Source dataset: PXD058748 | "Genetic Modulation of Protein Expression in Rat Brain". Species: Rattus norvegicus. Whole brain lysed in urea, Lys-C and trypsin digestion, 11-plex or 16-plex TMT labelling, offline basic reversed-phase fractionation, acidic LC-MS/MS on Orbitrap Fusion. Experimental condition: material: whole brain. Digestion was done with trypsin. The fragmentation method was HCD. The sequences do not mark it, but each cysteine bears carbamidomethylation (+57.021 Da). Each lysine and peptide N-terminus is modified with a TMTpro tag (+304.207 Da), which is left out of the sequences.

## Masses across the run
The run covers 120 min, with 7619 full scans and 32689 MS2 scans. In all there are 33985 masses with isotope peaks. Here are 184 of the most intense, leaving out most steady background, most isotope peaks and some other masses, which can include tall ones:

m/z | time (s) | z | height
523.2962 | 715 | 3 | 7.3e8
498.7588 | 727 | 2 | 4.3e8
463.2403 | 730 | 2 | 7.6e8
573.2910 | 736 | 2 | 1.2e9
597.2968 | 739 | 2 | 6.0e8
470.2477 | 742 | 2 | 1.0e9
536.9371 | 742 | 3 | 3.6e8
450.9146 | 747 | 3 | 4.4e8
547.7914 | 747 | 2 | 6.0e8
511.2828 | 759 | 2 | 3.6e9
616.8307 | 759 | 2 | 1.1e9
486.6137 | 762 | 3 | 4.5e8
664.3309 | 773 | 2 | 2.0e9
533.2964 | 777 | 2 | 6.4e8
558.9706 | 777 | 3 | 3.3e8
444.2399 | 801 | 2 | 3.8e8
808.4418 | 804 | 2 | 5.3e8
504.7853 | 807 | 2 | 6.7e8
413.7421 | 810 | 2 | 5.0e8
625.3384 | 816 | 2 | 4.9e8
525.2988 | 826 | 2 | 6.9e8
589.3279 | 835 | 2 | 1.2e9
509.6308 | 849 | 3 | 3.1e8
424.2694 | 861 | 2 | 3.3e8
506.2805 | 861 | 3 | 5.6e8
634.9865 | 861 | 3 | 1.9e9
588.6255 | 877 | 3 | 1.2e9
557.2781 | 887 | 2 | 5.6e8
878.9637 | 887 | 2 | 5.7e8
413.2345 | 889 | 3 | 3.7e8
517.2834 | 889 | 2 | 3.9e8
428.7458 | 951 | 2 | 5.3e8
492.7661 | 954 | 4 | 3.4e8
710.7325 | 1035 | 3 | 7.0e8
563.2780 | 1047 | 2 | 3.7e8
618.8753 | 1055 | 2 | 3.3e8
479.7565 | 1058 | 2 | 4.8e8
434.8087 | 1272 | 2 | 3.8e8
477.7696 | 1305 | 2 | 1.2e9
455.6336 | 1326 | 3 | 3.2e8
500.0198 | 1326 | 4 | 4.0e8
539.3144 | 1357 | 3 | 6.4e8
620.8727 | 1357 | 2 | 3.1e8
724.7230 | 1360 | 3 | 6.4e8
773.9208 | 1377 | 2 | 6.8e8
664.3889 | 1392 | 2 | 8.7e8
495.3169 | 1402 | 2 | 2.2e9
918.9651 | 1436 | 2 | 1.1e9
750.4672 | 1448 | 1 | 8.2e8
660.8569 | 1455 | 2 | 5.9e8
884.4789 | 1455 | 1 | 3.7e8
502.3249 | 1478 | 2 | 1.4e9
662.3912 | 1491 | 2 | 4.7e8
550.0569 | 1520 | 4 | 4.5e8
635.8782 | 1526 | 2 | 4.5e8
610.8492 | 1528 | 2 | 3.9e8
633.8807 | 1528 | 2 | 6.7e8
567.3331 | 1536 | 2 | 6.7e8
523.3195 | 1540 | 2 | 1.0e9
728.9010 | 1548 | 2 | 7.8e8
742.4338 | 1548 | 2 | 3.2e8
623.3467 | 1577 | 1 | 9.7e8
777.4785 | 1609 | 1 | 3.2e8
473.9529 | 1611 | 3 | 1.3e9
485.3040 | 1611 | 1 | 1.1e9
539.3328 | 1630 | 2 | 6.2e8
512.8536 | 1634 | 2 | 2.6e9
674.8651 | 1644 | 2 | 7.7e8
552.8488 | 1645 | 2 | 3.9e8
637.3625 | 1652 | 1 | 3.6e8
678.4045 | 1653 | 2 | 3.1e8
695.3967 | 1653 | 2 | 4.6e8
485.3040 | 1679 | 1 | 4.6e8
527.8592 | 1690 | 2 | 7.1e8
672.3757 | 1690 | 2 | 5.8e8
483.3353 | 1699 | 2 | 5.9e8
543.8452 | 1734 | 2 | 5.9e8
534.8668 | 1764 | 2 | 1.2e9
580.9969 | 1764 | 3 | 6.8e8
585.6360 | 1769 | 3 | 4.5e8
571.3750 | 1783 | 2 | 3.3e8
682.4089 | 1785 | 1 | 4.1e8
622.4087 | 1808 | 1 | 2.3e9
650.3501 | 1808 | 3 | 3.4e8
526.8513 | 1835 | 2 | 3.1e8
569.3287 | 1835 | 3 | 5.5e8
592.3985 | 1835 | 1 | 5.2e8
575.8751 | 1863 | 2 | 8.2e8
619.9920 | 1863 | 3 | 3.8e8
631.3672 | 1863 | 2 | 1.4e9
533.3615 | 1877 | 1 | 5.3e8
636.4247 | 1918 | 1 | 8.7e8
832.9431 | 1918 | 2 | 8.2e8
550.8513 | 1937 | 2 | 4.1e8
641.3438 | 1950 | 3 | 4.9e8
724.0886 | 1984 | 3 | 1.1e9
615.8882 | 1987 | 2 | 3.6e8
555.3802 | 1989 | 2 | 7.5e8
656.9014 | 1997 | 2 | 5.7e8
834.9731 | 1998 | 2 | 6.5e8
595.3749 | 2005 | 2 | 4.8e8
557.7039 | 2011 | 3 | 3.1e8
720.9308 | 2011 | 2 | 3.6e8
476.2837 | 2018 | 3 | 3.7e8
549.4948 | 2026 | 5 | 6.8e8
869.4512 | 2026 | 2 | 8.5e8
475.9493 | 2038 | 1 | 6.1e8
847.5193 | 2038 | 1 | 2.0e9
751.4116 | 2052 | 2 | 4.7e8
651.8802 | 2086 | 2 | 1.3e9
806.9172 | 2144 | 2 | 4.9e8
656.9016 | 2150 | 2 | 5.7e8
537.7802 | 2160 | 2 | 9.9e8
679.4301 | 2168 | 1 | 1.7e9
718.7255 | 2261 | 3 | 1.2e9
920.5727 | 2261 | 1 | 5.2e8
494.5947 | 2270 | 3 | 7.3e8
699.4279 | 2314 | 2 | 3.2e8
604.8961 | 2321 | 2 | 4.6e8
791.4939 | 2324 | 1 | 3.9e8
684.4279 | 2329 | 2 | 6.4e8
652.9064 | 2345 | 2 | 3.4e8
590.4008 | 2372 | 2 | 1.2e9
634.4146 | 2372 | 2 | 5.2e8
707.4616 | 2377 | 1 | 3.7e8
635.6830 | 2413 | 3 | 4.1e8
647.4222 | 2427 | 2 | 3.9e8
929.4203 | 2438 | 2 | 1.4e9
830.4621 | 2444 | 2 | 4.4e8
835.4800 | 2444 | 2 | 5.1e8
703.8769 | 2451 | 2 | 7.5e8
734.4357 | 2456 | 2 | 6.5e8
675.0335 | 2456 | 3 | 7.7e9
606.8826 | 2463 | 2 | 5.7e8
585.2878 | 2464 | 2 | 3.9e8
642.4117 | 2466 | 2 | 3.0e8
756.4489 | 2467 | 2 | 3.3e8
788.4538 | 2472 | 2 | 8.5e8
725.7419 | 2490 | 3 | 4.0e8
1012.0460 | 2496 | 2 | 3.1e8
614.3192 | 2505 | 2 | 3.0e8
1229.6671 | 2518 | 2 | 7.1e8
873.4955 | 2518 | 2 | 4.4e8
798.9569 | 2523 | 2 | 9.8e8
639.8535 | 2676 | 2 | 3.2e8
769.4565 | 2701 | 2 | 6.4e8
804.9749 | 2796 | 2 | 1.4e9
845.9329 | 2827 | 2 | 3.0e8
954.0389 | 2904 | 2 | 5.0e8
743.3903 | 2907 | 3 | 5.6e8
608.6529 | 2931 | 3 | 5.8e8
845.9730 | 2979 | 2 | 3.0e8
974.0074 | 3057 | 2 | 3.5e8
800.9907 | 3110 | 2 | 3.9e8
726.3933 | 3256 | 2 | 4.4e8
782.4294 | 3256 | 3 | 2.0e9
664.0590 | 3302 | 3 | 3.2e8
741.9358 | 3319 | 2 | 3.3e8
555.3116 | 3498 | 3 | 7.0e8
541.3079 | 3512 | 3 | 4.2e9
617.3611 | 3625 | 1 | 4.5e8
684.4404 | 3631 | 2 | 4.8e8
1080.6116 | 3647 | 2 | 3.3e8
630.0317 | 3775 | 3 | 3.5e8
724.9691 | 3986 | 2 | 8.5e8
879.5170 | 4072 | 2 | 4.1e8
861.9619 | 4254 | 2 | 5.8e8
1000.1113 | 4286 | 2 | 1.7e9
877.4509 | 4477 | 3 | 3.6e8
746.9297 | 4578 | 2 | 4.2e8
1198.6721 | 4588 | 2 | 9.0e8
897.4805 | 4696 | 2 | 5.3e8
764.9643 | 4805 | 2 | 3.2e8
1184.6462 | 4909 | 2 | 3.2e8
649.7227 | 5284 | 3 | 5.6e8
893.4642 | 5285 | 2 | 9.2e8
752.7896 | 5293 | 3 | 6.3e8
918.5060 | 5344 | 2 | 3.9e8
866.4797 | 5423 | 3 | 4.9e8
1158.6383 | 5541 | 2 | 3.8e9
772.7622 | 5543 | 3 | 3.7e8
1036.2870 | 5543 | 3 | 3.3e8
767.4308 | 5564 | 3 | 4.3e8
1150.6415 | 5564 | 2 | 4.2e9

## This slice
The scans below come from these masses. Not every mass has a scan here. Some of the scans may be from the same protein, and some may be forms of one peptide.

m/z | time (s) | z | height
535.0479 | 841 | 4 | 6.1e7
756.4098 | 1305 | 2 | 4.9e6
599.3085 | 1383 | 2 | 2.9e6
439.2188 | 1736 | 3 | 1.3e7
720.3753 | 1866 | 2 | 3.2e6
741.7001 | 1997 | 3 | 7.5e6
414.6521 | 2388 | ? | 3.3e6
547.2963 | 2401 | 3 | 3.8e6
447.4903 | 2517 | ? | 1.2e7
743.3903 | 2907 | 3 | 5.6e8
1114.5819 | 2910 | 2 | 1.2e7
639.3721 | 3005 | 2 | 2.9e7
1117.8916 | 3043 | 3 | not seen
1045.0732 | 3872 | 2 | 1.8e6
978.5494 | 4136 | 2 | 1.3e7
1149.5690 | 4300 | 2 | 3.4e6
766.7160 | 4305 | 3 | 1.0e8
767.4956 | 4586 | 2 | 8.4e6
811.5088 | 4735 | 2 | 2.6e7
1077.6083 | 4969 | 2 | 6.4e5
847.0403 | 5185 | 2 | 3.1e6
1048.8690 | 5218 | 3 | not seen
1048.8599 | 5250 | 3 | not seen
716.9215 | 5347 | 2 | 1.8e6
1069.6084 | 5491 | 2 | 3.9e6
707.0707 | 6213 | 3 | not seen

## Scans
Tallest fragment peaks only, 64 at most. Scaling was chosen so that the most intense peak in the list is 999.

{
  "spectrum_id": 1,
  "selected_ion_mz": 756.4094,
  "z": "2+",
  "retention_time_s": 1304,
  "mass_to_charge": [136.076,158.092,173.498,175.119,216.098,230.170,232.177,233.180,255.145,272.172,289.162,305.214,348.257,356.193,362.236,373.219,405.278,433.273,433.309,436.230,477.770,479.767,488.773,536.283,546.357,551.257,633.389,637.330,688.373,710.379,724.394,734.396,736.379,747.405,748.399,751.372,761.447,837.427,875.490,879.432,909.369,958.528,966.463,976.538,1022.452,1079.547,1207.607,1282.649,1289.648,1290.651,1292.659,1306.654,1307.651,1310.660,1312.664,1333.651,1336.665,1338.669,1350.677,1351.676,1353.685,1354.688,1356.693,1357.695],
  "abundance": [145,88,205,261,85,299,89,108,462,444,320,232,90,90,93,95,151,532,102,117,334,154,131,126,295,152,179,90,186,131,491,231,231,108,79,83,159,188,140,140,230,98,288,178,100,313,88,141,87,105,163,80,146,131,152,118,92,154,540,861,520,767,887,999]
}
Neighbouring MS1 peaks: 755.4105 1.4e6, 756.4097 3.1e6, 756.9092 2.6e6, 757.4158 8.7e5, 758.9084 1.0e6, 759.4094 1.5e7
Annotation:
175.119  y(1) +R
272.172  y(2) +P
373.219  y(3) +T
536.283  y(4) +Y
637.330  y(5) +T
751.372  y(6) +N
879.432  y(7) +Q
966.463  y(8) +S
1079.547  y(9) +L
433.273  b(1) +Q
546.357  b(2) +L
633.389  b(3) +S
761.447  b(4) +Q
875.490  b(5) +N
976.538  b(6) +T
158.092  y(1)-NH3
255.145  y(2)-NH3
356.193  y(3)-NH3
958.528  b(6)-H2O
405.278  a(1)
747.405  precursor-H2O++
136.076  immonium Y
305.214  tag ion
Candidates, best first:
1) QLSQNTYTPR (99%)
Source protein: Transferrin receptor protein 1 (Tfrc, Q99376)

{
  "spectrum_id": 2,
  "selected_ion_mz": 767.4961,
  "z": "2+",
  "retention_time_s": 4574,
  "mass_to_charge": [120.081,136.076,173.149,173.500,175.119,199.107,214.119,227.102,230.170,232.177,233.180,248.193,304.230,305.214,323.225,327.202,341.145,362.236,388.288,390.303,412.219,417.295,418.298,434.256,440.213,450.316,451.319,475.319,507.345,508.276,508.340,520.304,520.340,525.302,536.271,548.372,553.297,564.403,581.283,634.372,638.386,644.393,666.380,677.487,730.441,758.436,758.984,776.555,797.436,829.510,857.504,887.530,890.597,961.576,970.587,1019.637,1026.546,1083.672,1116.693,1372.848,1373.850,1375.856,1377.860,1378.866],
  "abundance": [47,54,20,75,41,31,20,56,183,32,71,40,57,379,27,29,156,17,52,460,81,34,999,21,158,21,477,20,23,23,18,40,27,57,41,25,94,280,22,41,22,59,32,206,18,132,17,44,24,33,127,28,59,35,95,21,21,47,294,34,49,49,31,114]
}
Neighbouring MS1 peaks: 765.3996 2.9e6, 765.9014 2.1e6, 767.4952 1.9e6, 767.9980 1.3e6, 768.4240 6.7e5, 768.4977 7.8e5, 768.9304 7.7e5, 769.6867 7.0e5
Annotation:
451.319  y(1) +K
564.403  y(2) +L
677.487  y(3) +L
776.555  y(4) +V
890.597  y(5) +N
1019.637  y(6) +E
1116.693  y(7) +P
418.298  b(1) +L
644.393  b(3) +PE
758.436  b(4) +N
857.504  b(5) +V
970.587  b(6) +L
1083.672  b(7) +L
390.303  a(1)
730.441  a(4)
829.510  a(5)
758.984  precursor-NH3++
199.107  internal PE-CO
214.119  internal NV
227.102  internal PE
327.202  internal NVL
341.145  internal PEN
440.213  internal PENV
553.297  internal PENVL
666.380  internal PENVLL
305.214  tag ion
Candidates, best first:
1) LPENVLLK (99%)
Source protein: Geranylgeranyl transferase type-2 subunit alpha (Rabggta, Q08602)

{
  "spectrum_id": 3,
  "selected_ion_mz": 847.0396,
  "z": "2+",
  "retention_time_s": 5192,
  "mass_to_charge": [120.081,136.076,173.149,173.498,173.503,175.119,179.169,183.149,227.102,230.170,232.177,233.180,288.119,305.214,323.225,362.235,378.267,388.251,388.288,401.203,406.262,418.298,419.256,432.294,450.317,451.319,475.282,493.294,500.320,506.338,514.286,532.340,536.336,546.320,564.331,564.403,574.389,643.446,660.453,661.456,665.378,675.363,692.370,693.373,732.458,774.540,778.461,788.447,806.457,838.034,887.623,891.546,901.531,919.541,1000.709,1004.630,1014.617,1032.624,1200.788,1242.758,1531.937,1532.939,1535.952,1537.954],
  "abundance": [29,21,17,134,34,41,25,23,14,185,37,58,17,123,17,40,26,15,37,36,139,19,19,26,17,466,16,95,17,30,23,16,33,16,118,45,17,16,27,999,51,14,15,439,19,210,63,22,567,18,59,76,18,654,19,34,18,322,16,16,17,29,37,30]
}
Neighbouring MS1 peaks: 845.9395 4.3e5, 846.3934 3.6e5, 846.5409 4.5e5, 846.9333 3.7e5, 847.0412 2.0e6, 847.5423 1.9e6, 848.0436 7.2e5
Annotation:
451.319  y(1) +K
564.403  y(2) +I
661.456  y(3) +P
774.540  y(4) +L
887.623  y(5) +L
1000.709  y(6) +L
1200.788  y(8) +AE
406.262  b(1) +T
493.294  b(2) +S
564.331  b(3) +A
693.373  b(4) +E
806.457  b(5) +L
919.541  b(6) +L
1032.624  b(7) +L
1242.758  b(9) +PI
643.446  y(3)-H2O
475.282  b(2)-H2O
546.320  b(3)-H2O
675.363  b(4)-H2O
788.447  b(5)-H2O
901.531  b(6)-H2O
1014.617  b(7)-H2O
378.267  a(1)
536.336  a(3)
665.378  a(4)
778.461  a(5)
891.546  a(6)
1004.630  a(7)
838.034  precursor-H2O++
288.119  internal SAE
401.203  internal SAEL
305.214  tag ion
Candidates, best first:
1) TSAELLLPIK (99%)
Source protein: Contactin-3 (Cntn3, Q62682)

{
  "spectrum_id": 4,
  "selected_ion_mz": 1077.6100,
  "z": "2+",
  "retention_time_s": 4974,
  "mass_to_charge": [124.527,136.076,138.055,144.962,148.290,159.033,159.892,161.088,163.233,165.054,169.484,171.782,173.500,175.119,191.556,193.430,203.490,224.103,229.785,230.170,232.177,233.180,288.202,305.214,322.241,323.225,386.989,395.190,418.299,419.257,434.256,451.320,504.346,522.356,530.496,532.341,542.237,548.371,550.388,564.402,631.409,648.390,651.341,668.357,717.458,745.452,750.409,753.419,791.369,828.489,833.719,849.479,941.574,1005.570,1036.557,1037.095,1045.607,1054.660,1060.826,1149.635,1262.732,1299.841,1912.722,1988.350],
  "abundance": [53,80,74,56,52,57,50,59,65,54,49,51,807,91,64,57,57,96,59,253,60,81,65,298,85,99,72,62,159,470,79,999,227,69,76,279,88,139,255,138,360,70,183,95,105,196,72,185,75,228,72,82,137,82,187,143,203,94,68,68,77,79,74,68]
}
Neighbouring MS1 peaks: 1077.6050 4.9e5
Annotation:
451.320  y(1) +K
550.388  y(2) +V
1036.557  y(6)
1149.635  y(7) +I
1262.732  y(8) +L
419.257  b(1) +N
532.341  b(2) +I
631.409  b(3) +V
745.452  b(4) +N
1005.570  b(6) +M[Oxidation]L
828.489  b(5)-CH4SO
941.574  b(6)-CH4SO
1054.660  b(7)-CH4SO
504.346  a(2)
717.458  a(4)
1045.607  precursor-CH4SO++
305.214  tag ion
Candidates, best first:
1) NIVNM[Oxidation]LINENEVK (99%)
Source protein: Dishevelled associated activator of morphogenesis 2 (Daam2, A0A0G2K988)

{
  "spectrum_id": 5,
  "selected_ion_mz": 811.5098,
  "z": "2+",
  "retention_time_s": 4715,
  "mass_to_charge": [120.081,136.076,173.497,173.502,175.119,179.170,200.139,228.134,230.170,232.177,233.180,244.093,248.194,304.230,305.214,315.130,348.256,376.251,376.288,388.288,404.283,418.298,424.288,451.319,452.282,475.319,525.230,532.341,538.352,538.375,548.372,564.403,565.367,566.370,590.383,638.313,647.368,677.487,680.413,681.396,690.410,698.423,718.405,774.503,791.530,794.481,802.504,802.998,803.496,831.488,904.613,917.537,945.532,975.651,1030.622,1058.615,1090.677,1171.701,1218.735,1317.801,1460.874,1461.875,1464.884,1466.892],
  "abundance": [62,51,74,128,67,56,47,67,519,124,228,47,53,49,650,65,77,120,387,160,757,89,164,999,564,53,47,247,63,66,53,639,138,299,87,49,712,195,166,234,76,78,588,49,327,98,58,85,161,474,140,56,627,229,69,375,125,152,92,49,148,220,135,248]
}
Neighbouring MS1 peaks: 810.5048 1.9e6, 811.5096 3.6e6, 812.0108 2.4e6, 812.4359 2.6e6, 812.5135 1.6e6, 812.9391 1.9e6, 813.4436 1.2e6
Annotation:
451.319  y(1) +K
564.403  y(2) +L
677.487  y(3) +I
791.530  y(4) +N
904.613  y(5) +I
975.651  y(6) +A
1090.677  y(7) +D
1218.735  y(8) +Q
404.283  b(1) +V
532.341  b(2) +Q
647.368  b(3) +D
718.405  b(4) +A
831.488  b(5) +I
945.532  b(6) +N
1058.615  b(7) +I
1171.701  b(8) +L
774.503  y(4)-NH3
376.288  a(1)
690.410  a(4)
803.496  a(5)
917.537  a(6)
1030.622  a(7)
802.504  precursor-H2O++
802.998  precursor-NH3++
200.139  internal IN-CO
228.134  internal IN
244.093  internal QD
315.130  internal QDA
305.214  tag ion
Candidates, best first:
1) VQDAINILK (99%)
Source protein: Leucine-rich PPR motif-containing protein, mitochondrial (Lrpprc, Q5SGE0)

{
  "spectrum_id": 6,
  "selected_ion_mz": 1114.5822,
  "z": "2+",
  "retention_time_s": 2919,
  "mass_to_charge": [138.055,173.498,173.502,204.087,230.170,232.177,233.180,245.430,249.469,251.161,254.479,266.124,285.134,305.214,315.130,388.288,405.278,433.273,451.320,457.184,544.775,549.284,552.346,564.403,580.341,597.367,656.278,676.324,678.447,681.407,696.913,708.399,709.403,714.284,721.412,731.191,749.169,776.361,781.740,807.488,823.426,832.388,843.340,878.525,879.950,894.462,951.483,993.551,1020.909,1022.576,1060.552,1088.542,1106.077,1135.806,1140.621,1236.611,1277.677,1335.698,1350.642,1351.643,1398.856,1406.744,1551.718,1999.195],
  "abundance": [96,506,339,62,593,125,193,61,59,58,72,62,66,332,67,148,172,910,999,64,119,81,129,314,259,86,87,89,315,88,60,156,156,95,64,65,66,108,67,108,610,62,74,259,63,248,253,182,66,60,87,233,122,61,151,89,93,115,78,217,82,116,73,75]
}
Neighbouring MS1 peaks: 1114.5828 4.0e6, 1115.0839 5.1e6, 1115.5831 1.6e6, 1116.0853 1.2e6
Annotation:
451.320  y(1) +K
564.403  y(2) +I
678.447  y(3) +N
807.488  y(4) +E
878.525  y(5) +A
993.551  y(6) +D
1140.621  y(7) +F
1277.677  y(8) +H
433.273  b(1) +Q
580.341  b(2) +F
708.399  b(3) +Q
823.426  b(4) +D
894.462  b(5) +A
951.483  b(6) +G
1088.542  b(7) +H
544.775  b(7)++
1350.642  b(9) +FD
405.278  a(1)
552.346  a(2)
1060.552  a(7)
1106.077  precursor-NH3++
266.124  internal AGH
285.134  internal HF
315.130  internal QDA
457.184  internal GHFD
305.214  tag ion
Candidates, best first:
1) QFQDAGHFDAENIK (99%)
Source protein: Spectrin alpha chain, non-erythrocytic 1 (Sptan1, P16086)

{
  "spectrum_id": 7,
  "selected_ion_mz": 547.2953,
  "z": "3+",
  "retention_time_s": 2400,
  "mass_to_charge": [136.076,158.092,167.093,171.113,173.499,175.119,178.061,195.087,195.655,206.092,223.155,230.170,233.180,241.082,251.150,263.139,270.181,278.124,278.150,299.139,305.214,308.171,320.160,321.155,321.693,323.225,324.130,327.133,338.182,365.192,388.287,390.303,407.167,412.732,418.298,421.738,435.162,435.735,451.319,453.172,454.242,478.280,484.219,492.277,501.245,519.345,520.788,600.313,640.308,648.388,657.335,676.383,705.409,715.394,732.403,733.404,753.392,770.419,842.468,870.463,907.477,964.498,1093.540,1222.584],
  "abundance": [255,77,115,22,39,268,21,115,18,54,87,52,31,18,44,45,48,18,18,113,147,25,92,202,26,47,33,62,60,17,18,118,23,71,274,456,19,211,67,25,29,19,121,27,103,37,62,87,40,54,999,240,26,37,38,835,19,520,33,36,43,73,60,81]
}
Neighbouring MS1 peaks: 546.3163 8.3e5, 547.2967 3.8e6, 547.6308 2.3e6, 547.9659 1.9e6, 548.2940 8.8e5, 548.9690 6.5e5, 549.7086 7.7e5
Annotation:
175.119  y(1) +R
338.182  y(2) +Y
501.245  y(3) +Y
600.313  y(4) +V
657.335  y(5) +G
770.419  y(6) +I
907.477  y(7) +H
454.242  y(7)++
964.498  y(8) +G
1093.540  y(9) +E
1222.584  y(10) +E
418.298  b(1) +I
676.383  b(3) +EE
733.404  b(4) +G
870.463  b(5) +H
435.735  b(5)++
492.277  b(6)++ +I
520.788  b(7)++ +G
158.092  y(1)-NH3
321.155  y(2)-NH3
484.219  y(3)-NH3
640.308  y(5)-NH3
753.392  y(6)-NH3
715.394  b(4)-H2O
390.303  a(1)
519.345  a(2)
648.388  a(3)
705.409  a(4)
842.468  a(5)
167.093  internal GH-CO
171.113  internal IG
195.087  internal GH
223.155  internal HI-CO
251.150  internal HI
263.139  internal VY
270.181  internal IGV
299.139  internal YY-CO
308.171  internal GHI
320.160  internal GVY
324.130  internal EGH
327.133  internal YY
365.192  internal GHIG
453.172  internal EEGH
136.076  immonium Y
305.214  tag ion
Candidates, best first:
1) IEEGHIGVYYR (99%)
Source protein: Erlin-2 (Erlin2, B5DEH2)

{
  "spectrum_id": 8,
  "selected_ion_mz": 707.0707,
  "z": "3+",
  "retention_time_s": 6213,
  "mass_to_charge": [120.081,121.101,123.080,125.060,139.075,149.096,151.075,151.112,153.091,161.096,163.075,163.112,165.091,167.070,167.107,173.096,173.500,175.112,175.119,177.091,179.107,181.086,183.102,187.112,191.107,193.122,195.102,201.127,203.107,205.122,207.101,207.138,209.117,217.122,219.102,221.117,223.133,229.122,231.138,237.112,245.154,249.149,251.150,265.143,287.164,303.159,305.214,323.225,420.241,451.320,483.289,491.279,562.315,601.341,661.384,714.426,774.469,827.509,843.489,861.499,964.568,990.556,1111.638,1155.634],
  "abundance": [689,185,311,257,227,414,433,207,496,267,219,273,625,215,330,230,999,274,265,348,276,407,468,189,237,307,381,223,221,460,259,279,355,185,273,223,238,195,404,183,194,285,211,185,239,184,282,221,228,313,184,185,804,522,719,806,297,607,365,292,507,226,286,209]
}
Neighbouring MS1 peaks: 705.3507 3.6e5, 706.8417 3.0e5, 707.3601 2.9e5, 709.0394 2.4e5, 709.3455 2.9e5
Annotation:
175.119  y(1) +R
601.341  y(6)
714.426  y(7) +L
827.509  y(8) +I
964.568  y(9) +H
1111.638  y(10) +F
420.241  b(1) +D
491.279  b(2) +A
562.315  b(3) +A
661.384  b(4) +V
774.469  b(5) +L
861.499  b(6) +S
1155.634  b(8) +FF
843.489  b(6)-H2O
990.556  b(7)-H2O
120.081  immonium F
305.214  tag ion
Candidates, best first:
1) DAAVLSFFHILNGAALR (99%)
Source protein: Leucine-rich PPR motif-containing protein, mitochondrial (Lrpprc, Q5SGE0)

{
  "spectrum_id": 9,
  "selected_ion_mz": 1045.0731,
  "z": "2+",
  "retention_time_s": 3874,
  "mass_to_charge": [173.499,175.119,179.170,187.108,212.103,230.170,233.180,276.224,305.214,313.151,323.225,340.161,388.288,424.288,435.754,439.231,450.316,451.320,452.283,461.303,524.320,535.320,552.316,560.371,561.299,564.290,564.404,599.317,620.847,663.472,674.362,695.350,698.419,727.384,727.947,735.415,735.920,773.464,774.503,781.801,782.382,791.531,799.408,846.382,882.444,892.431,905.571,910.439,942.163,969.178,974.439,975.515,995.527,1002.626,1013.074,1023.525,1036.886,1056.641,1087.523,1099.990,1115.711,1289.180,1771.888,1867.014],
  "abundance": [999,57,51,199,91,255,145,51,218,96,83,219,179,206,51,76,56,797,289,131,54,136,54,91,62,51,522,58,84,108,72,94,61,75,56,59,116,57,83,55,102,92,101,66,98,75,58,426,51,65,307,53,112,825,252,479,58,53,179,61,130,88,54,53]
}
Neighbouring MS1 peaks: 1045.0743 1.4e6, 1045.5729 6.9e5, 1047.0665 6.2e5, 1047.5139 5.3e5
Annotation:
451.320  y(1) +K
564.404  y(2) +L
663.472  y(3) +V
791.531  y(4) +Q
905.571  y(5) +N
1002.626  y(6) +P
1115.711  y(7) +L
452.283  b(1) +F
599.317  b(2) +M[Oxidation]
846.382  b(4) +CS
974.439  b(5) +Q
1087.523  b(6) +L
774.503  y(4)-NH3
535.320  b(2)-CH4SO
695.350  b(3)-CH4SO
782.382  b(4)-CH4SO
910.439  b(5)-CH4SO
1023.525  b(6)-CH4SO
424.288  a(1)
1013.074  precursor-CH4SO++
340.161  internal PNQ
439.231  internal PNQV
552.316  internal PNQVL
305.214  tag ion
Candidates, best first:
1) FM[Oxidation]CSQLPNQVLK (99%)
Source protein: EH-domain containing 4 (Ehd4, Q8R3Z7)

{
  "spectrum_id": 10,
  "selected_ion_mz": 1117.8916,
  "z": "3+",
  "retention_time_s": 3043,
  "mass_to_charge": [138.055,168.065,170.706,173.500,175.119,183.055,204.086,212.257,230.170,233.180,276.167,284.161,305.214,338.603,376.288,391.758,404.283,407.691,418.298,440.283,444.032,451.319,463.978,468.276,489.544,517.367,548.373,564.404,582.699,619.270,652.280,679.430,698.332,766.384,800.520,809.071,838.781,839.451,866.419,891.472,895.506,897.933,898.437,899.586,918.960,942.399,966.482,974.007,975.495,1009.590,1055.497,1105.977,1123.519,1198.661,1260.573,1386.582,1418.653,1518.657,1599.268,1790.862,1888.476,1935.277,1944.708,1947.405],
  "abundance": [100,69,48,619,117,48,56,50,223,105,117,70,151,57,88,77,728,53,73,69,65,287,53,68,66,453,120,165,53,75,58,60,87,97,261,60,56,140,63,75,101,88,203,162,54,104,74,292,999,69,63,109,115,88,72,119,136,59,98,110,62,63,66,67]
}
Annotation:
175.119  y(1) +R
276.167  y(2) +T
866.419  y(8)
1123.519  y(10) +QE
1260.573  y(11) +H
1518.657  y(13) +EE
1105.977  y(20)++
404.283  b(1) +V
517.367  b(2) +I
800.520  b(5) +PSV
899.586  b(6) +V
376.288  a(1)
284.161  internal PSV
305.214  tag ion
Candidates, best first:
1) VIPSVVIEPASNHEGEEHQETTTGTETR (90%)
Source protein: Amphiphysin (Amph, O08838)

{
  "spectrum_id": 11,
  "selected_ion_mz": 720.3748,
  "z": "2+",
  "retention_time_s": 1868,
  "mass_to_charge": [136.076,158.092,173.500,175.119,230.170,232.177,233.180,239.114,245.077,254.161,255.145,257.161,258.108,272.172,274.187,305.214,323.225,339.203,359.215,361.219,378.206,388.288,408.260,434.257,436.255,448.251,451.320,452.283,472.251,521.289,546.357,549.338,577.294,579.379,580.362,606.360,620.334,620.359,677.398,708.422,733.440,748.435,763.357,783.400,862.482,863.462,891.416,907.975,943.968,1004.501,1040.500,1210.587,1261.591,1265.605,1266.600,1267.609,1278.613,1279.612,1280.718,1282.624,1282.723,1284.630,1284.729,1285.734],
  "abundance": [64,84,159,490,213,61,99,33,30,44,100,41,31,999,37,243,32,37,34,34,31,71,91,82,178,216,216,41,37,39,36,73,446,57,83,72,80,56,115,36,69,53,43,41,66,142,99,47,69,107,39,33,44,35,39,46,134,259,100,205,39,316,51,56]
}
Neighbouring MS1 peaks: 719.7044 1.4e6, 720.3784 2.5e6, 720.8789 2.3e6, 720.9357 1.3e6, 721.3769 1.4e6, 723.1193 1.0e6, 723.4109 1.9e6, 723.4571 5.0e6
Annotation:
175.119  y(1) +R
274.187  y(2) +V
361.219  y(3) +S
448.251  y(4) +S
577.294  y(5) +E
763.357  y(7) +AD
891.416  y(9) +GA
1004.501  y(10) +L
436.255  b(1) +M
549.338  b(2) +L
606.360  b(3) +G
677.398  b(4) +A
748.435  b(5) +A
863.462  b(6) +D
158.092  y(1)-NH3
257.161  y(2)-NH3
408.260  a(1)
258.108  internal AAD
305.214  tag ion
Candidates, best first:
1) MLGAADESSVR (99%)
Source protein: Kinesin-like protein KIF21A (Kif21a, D3ZCG2)

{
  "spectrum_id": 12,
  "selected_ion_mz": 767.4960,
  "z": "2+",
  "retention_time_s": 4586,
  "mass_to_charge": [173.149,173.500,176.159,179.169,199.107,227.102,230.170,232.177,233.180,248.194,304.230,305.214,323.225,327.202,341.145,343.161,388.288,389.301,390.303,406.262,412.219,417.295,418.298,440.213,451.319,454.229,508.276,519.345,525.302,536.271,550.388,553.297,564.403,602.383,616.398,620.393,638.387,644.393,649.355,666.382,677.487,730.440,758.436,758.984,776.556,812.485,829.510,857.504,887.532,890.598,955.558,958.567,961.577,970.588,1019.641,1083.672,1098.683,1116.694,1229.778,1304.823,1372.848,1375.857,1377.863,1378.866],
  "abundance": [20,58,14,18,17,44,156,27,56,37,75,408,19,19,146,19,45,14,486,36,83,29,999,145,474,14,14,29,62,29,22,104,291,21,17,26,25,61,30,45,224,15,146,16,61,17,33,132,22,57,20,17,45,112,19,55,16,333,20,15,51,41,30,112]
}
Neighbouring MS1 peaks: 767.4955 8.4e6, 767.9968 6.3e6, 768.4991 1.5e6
The same precursor as scan 2 and at about the same time. The peaks in common include that scan's b(7), y(1), y(2), y(3), y(4), y(5), y(6) and y(7).
Annotation:
451.319  y(1) +K
564.403  y(2) +L
677.487  y(3) +L
776.556  y(4) +V
890.598  y(5) +N
1019.641  y(6) +E
1116.694  y(7) +P
418.298  b(1) +L
644.393  b(3) +PE
758.436  b(4) +N
857.504  b(5) +V
970.588  b(6) +L
1083.672  b(7) +L
1098.683  y(7)-H2O
390.303  a(1)
616.398  a(3)
730.440  a(4)
829.510  a(5)
758.984  precursor-NH3++
199.107  internal PE-CO
227.102  internal PE
327.202  internal NVL
341.145  internal PEN
343.161  internal ENV
440.213  internal PENV
553.297  internal PENVL
666.382  internal PENVLL
305.214  tag ion
Candidates, best first:
1) LPENVLLK (99%)
Source protein: Geranylgeranyl transferase type-2 subunit alpha (Rabggta, Q08602)

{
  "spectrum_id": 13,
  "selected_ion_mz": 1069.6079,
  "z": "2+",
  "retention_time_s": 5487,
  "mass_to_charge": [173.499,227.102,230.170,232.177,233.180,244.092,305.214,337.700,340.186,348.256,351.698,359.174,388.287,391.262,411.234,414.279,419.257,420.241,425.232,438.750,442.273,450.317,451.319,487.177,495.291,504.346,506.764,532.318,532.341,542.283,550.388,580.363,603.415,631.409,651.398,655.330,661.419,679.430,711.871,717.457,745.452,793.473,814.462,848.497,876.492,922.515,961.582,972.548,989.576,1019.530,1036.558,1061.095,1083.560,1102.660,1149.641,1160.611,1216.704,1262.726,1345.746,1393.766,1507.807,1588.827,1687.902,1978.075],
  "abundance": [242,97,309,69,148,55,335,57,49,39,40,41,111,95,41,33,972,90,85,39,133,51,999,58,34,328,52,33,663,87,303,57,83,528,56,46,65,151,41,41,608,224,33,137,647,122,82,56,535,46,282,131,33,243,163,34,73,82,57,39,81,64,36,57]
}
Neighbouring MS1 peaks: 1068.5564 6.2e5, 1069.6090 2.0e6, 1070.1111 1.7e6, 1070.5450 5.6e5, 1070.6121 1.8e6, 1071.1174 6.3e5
Against scan 4, the neutral mass is about 16.00 Da lighter. Shared peaks include that scan's b(2), b(3), b(4), y(1), y(2), y(6), y(7) and y(8). Moved by the same mass: scan 4's b(6) to 989.576.
Annotation:
451.319  y(1) +K
550.388  y(2) +V
679.430  y(3) +E
793.473  y(4) +N
922.515  y(5) +E
1036.558  y(6) +N
1149.641  y(7) +I
1262.726  y(8) +L
1393.766  y(9) +M
1507.807  y(10) +N
419.257  b(1) +N
532.341  b(2) +I
631.409  b(3) +V
745.452  b(4) +N
876.492  b(5) +M
989.576  b(6) +L
1102.660  b(7) +I
1216.704  b(8) +N
1345.746  b(9) +E
1588.827  b(11) +NE
1687.902  b(12) +V
661.419  y(3)-H2O
1019.530  y(6)-NH3
972.548  b(6)-NH3
391.262  a(1)
504.346  a(2)
603.415  a(3)
717.457  a(4)
848.497  a(5)
961.582  a(6)
1061.095  precursor-NH3++
244.092  internal NE
359.174  internal NML
487.177  internal NENE
305.214  tag ion
Candidates, best first:
1) NIVNMLINENEVK (99%)
Source protein: Dishevelled associated activator of morphogenesis 2 (Daam2, A0A0G2K988)

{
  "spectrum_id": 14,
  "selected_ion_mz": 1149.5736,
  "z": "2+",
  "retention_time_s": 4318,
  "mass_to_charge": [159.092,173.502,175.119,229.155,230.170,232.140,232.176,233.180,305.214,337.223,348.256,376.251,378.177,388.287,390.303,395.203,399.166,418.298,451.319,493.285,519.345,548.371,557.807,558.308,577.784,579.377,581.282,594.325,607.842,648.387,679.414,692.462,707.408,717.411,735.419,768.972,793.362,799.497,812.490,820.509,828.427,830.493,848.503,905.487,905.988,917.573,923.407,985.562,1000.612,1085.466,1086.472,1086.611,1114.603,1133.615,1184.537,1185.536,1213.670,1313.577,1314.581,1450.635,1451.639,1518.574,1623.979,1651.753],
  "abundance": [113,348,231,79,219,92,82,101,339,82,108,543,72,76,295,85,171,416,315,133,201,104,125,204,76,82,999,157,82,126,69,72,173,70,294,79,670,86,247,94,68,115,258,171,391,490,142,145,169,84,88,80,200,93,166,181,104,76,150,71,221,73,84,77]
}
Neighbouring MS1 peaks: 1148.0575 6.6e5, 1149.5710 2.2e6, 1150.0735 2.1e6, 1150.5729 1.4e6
Annotation:
175.119  y(1) +R
232.140  y(2) +G
395.203  y(3) +Y
581.282  y(4) +W
793.362  y(6) +PD
1085.466  y(8) +YE
1184.537  y(9) +V
1313.577  y(10) +E
1450.635  y(11) +H
418.298  b(1) +L
519.345  b(2) +T
648.387  b(3) +E
735.419  b(4) +S
848.503  b(5) +L
985.562  b(6) +H
1114.603  b(7) +E
1213.670  b(8) +V
378.177  y(3)-NH3
717.411  b(4)-H2O
830.493  b(5)-H2O
390.303  a(1)
820.509  a(5)
1086.611  a(7)
399.166  internal PDW
159.092  immonium W
305.214  tag ion
1086.472  y(8) M+1
1185.536  y(9) M+1
Candidates, best first:
1) LTESLHEVYEPDWYGR (99%)
Source protein: Amphiphysin (Amph, O08838)

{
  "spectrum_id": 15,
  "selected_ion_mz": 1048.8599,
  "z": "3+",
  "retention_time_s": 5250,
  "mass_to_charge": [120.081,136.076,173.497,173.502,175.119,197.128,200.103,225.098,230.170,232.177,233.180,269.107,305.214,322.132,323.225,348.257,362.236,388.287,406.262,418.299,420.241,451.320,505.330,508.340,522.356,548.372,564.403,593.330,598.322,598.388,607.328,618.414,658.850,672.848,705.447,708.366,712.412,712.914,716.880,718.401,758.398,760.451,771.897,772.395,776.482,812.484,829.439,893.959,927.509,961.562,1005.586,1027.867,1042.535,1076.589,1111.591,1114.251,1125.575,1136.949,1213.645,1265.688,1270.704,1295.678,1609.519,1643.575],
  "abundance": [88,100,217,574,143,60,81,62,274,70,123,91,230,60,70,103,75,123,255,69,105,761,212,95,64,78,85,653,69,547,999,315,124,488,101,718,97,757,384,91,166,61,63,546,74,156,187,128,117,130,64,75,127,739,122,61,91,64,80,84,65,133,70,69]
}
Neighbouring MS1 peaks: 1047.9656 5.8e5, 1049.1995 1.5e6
Annotation:
451.320  y(1) +K
598.388  y(2) +F
812.484  y(4) +VD
927.509  y(5) +D
1042.535  y(6) +D
406.262  b(1) +T
505.330  b(2) +V
618.414  b(3) +L
705.447  b(4) +S
776.482  b(5) +A
961.562  b(7) +NA
1076.589  b(8) +D
1213.645  b(9) +H
607.328  b(9)++
672.848  b(10)++ +M
708.366  b(11)++ +A
772.395  b(12)++ +Q
1125.575  y(7)-CH4SO
1295.678  y(9)-CH4SO
598.322  b(9)-H2O++
200.103  internal AQ
269.107  internal HM
120.081  immonium F
305.214  tag ion
Candidates, best first:
1) TVLSANADHMAQIEGLM[Oxidation]DDVDFK (90%)
Source protein: Hypoxia up-regulated protein 1 (Hyou1, Q63617)

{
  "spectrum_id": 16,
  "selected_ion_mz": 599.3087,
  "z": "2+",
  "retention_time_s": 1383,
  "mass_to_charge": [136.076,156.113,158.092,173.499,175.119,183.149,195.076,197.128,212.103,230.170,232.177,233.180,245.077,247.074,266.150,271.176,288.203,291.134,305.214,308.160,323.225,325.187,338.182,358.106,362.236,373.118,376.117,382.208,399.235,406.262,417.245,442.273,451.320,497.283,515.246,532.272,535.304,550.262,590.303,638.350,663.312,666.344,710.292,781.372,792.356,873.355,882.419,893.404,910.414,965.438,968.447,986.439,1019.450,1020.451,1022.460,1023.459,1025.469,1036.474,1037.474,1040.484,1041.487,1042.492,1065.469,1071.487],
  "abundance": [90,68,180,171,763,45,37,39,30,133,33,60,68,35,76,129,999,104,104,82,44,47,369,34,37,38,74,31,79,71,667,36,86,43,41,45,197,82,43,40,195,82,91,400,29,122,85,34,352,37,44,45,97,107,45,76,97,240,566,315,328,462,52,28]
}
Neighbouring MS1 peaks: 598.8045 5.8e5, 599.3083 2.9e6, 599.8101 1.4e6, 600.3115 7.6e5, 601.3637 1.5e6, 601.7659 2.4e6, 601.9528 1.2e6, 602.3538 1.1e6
Annotation:
175.119  y(1) +R
288.203  y(2) +I
417.245  y(3) +E
532.272  y(4) +D
663.312  y(5) +M
792.356  y(6) +E
406.262  b(1) +T
535.304  b(2) +E
666.344  b(3) +M
781.372  b(4) +D
910.414  b(5) +E
158.092  y(1)-NH3
271.176  y(2)-NH3
399.235  y(3)-H2O
515.246  y(4)-NH3
638.350  a(3)
882.419  a(5)
590.303  precursor-H2O++
245.077  internal DE
247.074  internal MD
358.106  internal EMD-H2O
376.117  internal EMD
305.214  tag ion
Candidates, best first:
1) TEMDEIR (99%)
Source protein: ATP-binding cassette sub-family A member 2 (Abca2, Q9ESR9)

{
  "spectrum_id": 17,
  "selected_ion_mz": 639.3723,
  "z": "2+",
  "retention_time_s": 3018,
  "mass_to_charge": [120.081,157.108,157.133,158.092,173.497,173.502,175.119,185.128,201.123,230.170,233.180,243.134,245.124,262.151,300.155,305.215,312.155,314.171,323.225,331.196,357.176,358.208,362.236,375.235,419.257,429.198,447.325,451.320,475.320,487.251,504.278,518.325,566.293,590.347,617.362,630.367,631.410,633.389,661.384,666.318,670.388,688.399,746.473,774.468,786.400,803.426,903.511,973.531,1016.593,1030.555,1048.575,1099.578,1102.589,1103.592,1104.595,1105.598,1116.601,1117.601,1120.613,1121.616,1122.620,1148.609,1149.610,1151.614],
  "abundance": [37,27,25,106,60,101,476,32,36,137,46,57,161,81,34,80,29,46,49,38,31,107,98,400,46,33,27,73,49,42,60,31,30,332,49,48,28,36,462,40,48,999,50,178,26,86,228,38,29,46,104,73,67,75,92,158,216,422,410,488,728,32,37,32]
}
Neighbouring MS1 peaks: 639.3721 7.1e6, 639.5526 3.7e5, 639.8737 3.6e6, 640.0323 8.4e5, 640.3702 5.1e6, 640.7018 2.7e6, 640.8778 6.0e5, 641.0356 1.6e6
Annotation:
175.119  y(1) +R
262.151  y(2) +S
375.235  y(3) +L
504.278  y(4) +E
617.362  y(5) +I
688.399  y(6) +A
803.426  y(7) +D
362.236  b(1) +G
475.320  b(2) +L
590.347  b(3) +D
661.384  b(4) +A
774.468  b(5) +I
903.511  b(6) +E
1016.593  b(7) +L
157.108  y(1)-H2O
158.092  y(1)-NH3
245.124  y(2)-NH3
358.208  y(3)-NH3
487.251  y(4)-NH3
670.388  y(6)-H2O
786.400  y(7)-NH3
447.325  a(2)
633.389  a(4)
746.473  a(5)
630.367  precursor-H2O++
157.133  internal AI-CO
185.128  internal AI
201.123  internal LS
243.134  internal IE
300.155  internal LDA
314.171  internal AIE
429.198  internal DAIE
305.215  tag ion
Candidates, best first:
1) GLDAIELSR (99%)
Source protein: Leucine-rich PPR motif-containing protein, mitochondrial (Lrpprc, Q5SGE0)

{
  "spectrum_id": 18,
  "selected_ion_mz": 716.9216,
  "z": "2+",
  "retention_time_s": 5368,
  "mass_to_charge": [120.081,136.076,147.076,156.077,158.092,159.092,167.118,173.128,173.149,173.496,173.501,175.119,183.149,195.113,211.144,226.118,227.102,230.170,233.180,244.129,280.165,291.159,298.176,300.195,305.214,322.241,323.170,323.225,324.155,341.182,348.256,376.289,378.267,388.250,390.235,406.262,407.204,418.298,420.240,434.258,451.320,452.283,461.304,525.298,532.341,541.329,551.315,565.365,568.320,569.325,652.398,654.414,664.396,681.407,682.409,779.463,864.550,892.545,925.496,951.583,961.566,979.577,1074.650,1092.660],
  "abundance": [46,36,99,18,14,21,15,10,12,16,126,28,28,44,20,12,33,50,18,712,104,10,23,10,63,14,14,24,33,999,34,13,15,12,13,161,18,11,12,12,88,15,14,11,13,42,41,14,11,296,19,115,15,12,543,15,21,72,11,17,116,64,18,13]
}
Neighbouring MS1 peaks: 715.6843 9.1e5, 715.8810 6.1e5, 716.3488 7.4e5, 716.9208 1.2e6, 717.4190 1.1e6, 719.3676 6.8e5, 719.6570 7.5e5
Annotation:
147.076  y(1) +Q
244.129  y(2) +P
341.182  y(3) +P
406.262  b(1) +T
569.325  b(2) +Y
682.409  b(3) +L
779.463  b(4) +P
892.545  b(5) +L
979.577  b(6) +S
1092.660  b(7) +L
226.118  y(2)-H2O
227.102  y(2)-NH3
323.170  y(3)-H2O
324.155  y(3)-NH3
551.315  b(2)-H2O
664.396  b(3)-H2O
961.566  b(6)-H2O
1074.650  b(7)-H2O
378.267  a(1)
541.329  a(2)
654.414  a(3)
864.550  a(5)
951.583  a(6)
167.118  internal PP-CO
183.149  internal LP-CO
195.113  internal PP
211.144  internal LP
280.165  internal PLS-H2O
298.176  internal PLS
136.076  immonium Y
305.214  tag ion
Candidates, best first:
1) TYLPLSLPPQ (99%)
Source protein: ATP synthase F(0) complex subunit 8 (Mt-atp8, P11608)

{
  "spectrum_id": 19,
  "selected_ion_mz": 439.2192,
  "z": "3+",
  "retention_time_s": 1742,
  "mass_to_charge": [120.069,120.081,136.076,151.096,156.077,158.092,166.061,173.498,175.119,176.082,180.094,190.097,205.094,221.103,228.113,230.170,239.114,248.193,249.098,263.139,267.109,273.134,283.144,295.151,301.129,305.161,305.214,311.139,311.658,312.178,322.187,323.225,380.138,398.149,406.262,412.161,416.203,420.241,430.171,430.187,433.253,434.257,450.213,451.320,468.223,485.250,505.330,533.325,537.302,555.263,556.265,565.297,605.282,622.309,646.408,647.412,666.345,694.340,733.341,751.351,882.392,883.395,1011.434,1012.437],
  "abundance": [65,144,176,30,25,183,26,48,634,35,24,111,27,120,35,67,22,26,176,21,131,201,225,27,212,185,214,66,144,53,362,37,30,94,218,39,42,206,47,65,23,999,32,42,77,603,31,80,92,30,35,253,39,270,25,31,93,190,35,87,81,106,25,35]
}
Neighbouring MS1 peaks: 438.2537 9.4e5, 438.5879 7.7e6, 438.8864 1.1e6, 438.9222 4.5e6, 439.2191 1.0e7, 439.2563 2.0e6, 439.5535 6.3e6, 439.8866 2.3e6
Annotation:
175.119  y(1) +R
322.187  y(2) +F
485.250  y(3) +Y
622.309  y(4) +H
311.658  y(4)++
751.351  y(5) +E
882.392  y(6) +M
434.257  b(1) +E
565.297  b(2) +M
694.340  b(3) +E
416.203  b(4)++ +H
158.092  y(1)-NH3
305.161  y(2)-NH3
468.223  y(3)-NH3
605.282  y(4)-NH3
733.341  y(5)-H2O
406.262  a(1)
537.302  a(2)
666.345  a(3)
239.114  internal EH-CO
249.098  internal EH-H2O
267.109  internal EH
273.134  internal HY-CO
283.144  internal YF-CO
301.129  internal HY
311.139  internal YF
380.138  internal MEH-H2O
398.149  internal MEH
412.161  internal EHY-H2O
430.171  internal EHY
120.081  immonium F
136.076  immonium Y
305.214  tag ion
Candidates, best first:
1) EMEHYFR (99%)
Source protein: Phosphoacetylglucosamine mutase (Pgm3, A6I1U8)

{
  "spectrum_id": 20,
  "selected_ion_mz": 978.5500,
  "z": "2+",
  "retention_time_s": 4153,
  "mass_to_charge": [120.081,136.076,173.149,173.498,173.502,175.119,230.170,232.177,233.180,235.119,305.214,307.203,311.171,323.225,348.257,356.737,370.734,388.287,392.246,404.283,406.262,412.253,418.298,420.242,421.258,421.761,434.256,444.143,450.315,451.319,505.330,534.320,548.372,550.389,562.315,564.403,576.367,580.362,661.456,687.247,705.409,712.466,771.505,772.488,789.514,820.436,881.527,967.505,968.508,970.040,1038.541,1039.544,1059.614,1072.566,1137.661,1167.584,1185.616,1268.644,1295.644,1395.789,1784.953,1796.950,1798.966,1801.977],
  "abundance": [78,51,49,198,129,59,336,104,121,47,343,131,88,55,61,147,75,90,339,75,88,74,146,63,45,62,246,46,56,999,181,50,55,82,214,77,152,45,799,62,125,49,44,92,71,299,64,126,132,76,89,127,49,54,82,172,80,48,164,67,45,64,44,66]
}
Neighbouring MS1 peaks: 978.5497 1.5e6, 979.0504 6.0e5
Annotation:
451.319  y(1) +K
564.403  y(2) +I
661.456  y(3) +P
789.514  y(4) +Q
392.246  b(1) +S
505.330  b(2) +L
576.367  b(3) +A
705.409  b(4) +E
820.436  b(5) +D
967.505  b(6) +F
1038.541  b(7) +A
1167.584  b(8) +E
1295.644  b(9) +Q
771.505  y(4)-H2O
772.488  y(4)-NH3
548.372  a(3)
970.040  precursor-NH3++
120.081  immonium F
305.214  tag ion
968.508  b(6) M+1
Candidates, best first:
1) SLAEDFAEQPIK (99%)
Source protein: Hypoxia up-regulated protein 1 (Hyou1, Q63617)

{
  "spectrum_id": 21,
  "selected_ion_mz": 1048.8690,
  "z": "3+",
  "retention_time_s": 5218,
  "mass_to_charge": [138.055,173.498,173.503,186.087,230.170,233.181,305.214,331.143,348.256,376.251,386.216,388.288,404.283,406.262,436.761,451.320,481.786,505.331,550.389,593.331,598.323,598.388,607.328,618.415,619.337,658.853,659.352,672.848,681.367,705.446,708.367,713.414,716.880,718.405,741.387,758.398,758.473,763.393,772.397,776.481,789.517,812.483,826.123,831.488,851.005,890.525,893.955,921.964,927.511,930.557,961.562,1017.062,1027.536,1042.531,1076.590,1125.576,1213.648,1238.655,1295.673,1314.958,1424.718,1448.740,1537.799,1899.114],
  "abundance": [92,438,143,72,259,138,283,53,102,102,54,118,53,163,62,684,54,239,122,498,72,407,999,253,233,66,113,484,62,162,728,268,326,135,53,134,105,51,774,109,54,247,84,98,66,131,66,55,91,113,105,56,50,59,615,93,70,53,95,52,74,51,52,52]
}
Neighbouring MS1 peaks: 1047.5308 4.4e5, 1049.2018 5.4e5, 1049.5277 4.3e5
The same precursor as scan 15. Recurring here: scan 15's b(10)++, b(11)++, b(12)++, y(1), y(2), y(4), y(5) and y(6).
Annotation:
451.320  y(1) +K
598.388  y(2) +F
713.414  y(3) +D
812.483  y(4) +V
927.511  y(5) +D
1042.531  y(6) +D
406.262  b(1) +T
505.331  b(2) +V
618.415  b(3) +L
705.446  b(4) +S
776.481  b(5) +A
890.525  b(6) +N
961.562  b(7) +A
1076.590  b(8) +D
1213.648  b(9) +H
607.328  b(9)++
672.848  b(10)++ +M
708.367  b(11)++ +A
772.397  b(12)++ +Q
921.964  b(15)++ +IEG
1125.576  y(7)-CH4SO
1238.655  y(8)-CH4SO
1295.673  y(9)-CH4SO
1424.718  y(10)-CH4SO
1537.799  y(11)-CH4SO
758.473  b(5)-H2O
598.323  b(9)-H2O++
763.393  b(12)-H2O++
1027.536  precursor-CH4SO+++
186.087  internal AN
331.143  internal MAQ
305.214  tag ion
Candidates, best first:
1) TVLSANADHMAQIEGLM[Oxidation]DDVDFK (99%)
Source protein: Hypoxia up-regulated protein 1 (Hyou1, Q63617)
Likely also present: AQDVLVQEMEVVK, 2+, precursor 1048.60. Ions: y(2) 550.389, b(3) 619.337, b(4) 718.405, b(5) 831.488, b(6) 930.557

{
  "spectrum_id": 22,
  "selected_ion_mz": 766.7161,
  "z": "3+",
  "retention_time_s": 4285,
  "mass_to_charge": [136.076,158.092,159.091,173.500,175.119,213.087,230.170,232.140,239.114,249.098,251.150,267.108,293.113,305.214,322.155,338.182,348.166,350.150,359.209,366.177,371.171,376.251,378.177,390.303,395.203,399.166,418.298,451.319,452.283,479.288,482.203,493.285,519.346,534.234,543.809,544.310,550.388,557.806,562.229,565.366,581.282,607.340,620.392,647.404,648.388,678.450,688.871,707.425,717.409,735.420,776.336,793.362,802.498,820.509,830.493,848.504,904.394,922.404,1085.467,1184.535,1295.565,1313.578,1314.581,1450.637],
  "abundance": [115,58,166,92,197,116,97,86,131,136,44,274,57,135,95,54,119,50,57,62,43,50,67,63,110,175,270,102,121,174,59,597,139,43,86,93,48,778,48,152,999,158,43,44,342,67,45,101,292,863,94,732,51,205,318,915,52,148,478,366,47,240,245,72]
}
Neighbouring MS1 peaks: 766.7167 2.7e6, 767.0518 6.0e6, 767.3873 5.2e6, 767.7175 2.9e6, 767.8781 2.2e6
Same neutral mass as scan 14, at another charge. The peaks in common include scan 14's y(2), y(3), y(4), y(6), y(8), y(9), y(10) and y(11).
Annotation:
175.119  y(1) +R
232.140  y(2) +G
395.203  y(3) +Y
581.282  y(4) +W
793.362  y(6) +PD
922.404  y(7) +E
1085.467  y(8) +Y
1184.535  y(9) +V
1313.578  y(10) +E
1450.637  y(11) +H
418.298  b(1) +L
519.346  b(2) +T
648.388  b(3) +E
735.420  b(4) +S
848.504  b(5) +L
493.285  b(6)++ +H
557.806  b(7)++ +E
607.340  b(8)++ +V
688.871  b(9)++ +Y
158.092  y(1)-NH3
378.177  y(3)-NH3
776.336  y(6)-NH3
904.394  y(7)-H2O
534.234  y(8)-H2O++
1295.565  y(10)-H2O
717.409  b(4)-H2O
830.493  b(5)-H2O
390.303  a(1)
620.392  a(3)
707.425  a(4)
820.509  a(5)
213.087  internal PD
239.114  internal HE-CO
249.098  internal HE-H2O
251.150  internal LH
267.108  internal HE
293.113  internal YE
322.155  internal WY-CO
338.182  internal SLH
348.166  internal HEV-H2O
350.150  internal WY
366.177  internal HEV
399.166  internal PDW
562.229  internal PDWY
136.076  immonium Y
159.091  immonium W
305.214  tag ion
1314.581  y(10) M+1
Candidates, best first:
1) LTESLHEVYEPDWYGR (99%)
Source protein: Amphiphysin (Amph, O08838)

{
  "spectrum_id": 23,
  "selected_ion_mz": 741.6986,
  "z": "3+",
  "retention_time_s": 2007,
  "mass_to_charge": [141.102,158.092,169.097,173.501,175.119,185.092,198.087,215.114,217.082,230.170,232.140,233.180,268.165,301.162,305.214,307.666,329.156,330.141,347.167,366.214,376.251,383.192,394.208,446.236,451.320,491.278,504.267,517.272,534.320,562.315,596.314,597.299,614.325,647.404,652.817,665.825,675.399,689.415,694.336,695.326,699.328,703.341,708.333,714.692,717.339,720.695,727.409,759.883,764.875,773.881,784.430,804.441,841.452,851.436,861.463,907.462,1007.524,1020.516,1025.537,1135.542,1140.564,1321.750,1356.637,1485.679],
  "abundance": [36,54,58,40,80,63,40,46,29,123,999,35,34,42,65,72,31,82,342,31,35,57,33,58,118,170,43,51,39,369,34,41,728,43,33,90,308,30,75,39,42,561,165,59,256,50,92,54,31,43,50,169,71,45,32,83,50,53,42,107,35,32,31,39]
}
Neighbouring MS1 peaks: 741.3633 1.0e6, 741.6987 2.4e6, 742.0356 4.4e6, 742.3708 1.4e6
Annotation:
175.119  y(1) +R
232.140  y(2) +G
491.278  b(2) +GE
562.315  b(3) +A
675.399  b(4) +I
804.441  b(5) +E
1020.516  b(7) +TD
1135.542  b(8) +D
158.092  y(1)-NH3
215.114  y(2)-NH3
329.156  y(3)-NH3
596.314  y(6)-NH3
534.320  a(3)
647.404  a(4)
268.165  internal GIP
305.214  tag ion
Candidates, best first:
1) GEAIETDDTM[Oxidation]GGIPAVNGR (90%)
Source protein: Phosphatidylinositol 4-phosphate 5-kinase type-1 gamma (Pip5k1c, Q5I6B8)

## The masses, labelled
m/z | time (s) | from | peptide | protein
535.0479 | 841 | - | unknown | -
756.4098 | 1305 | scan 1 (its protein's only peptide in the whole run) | QLSQNTYTPR | Tfrc (rests on one peptide)
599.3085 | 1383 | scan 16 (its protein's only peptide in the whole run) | TEMDEIR | Abca2 (rests on one peptide)
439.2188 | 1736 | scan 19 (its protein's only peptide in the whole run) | EMEHYFR | Pgm3 (rests on one peptide)
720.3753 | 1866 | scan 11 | MLGAADESSVR | Kif21a
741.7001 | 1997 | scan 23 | GEAIETDDTM[Oxidation]GGIPAVNGR | Pip5k1c
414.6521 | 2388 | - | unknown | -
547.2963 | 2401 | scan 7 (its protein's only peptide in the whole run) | IEEGHIGVYYR | Erlin2 (rests on one peptide)
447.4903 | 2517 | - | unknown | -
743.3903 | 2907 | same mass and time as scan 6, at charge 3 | QFQDAGHFDAENIK | Sptan1
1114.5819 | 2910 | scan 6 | QFQDAGHFDAENIK | Sptan1
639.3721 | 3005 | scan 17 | GLDAIELSR | Lrpprc
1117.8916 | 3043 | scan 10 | VIPSVVIEPASNHEGEEHQETTTGTETR | Amph
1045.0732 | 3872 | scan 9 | FM[Oxidation]CSQLPNQVLK | Ehd4
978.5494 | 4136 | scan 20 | SLAEDFAEQPIK | Hyou1
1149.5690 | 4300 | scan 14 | LTESLHEVYEPDWYGR | Amph
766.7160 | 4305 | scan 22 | LTESLHEVYEPDWYGR | Amph
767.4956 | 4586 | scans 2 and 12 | LPENVLLK | Rabggta
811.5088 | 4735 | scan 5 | VQDAINILK | Lrpprc
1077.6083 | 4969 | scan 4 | NIVNM[Oxidation]LINENEVK | Daam2
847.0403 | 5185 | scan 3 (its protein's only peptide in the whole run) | TSAELLLPIK | Cntn3 (rests on one peptide)
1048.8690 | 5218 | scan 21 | TVLSANADHMAQIEGLM[Oxidation]DDVDFK | Hyou1
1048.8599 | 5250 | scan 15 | TVLSANADHMAQIEGLM[Oxidation]DDVDFK | Hyou1
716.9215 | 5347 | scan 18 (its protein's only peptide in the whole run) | TYLPLSLPPQ | Mt-atp8 (rests on one peptide)
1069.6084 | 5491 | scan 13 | NIVNMLINENEVK | Daam2
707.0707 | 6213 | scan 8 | DAAVLSFFHILNGAALR | Lrpprc

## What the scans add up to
- Scans 5, 8 and 17: 3 peptides of Leucine-rich PPR motif-containing protein, mitochondrial (Lrpprc, Q5SGE0). These scans cover residues 763-771, 782-798 and 1166-1174 of its 1392 residues.
- Scans 10, 14 and 22: 2 peptides of Amphiphysin (Amph, O08838). These scans cover residues 77-92 and 529-556 of its 683 residues.
- Scans 15, 20 and 21: 2 peptides of Hypoxia up-regulated protein 1 (Hyou1, Q63617). These scans cover residues 159-170 and 318-340 of its 999 residues.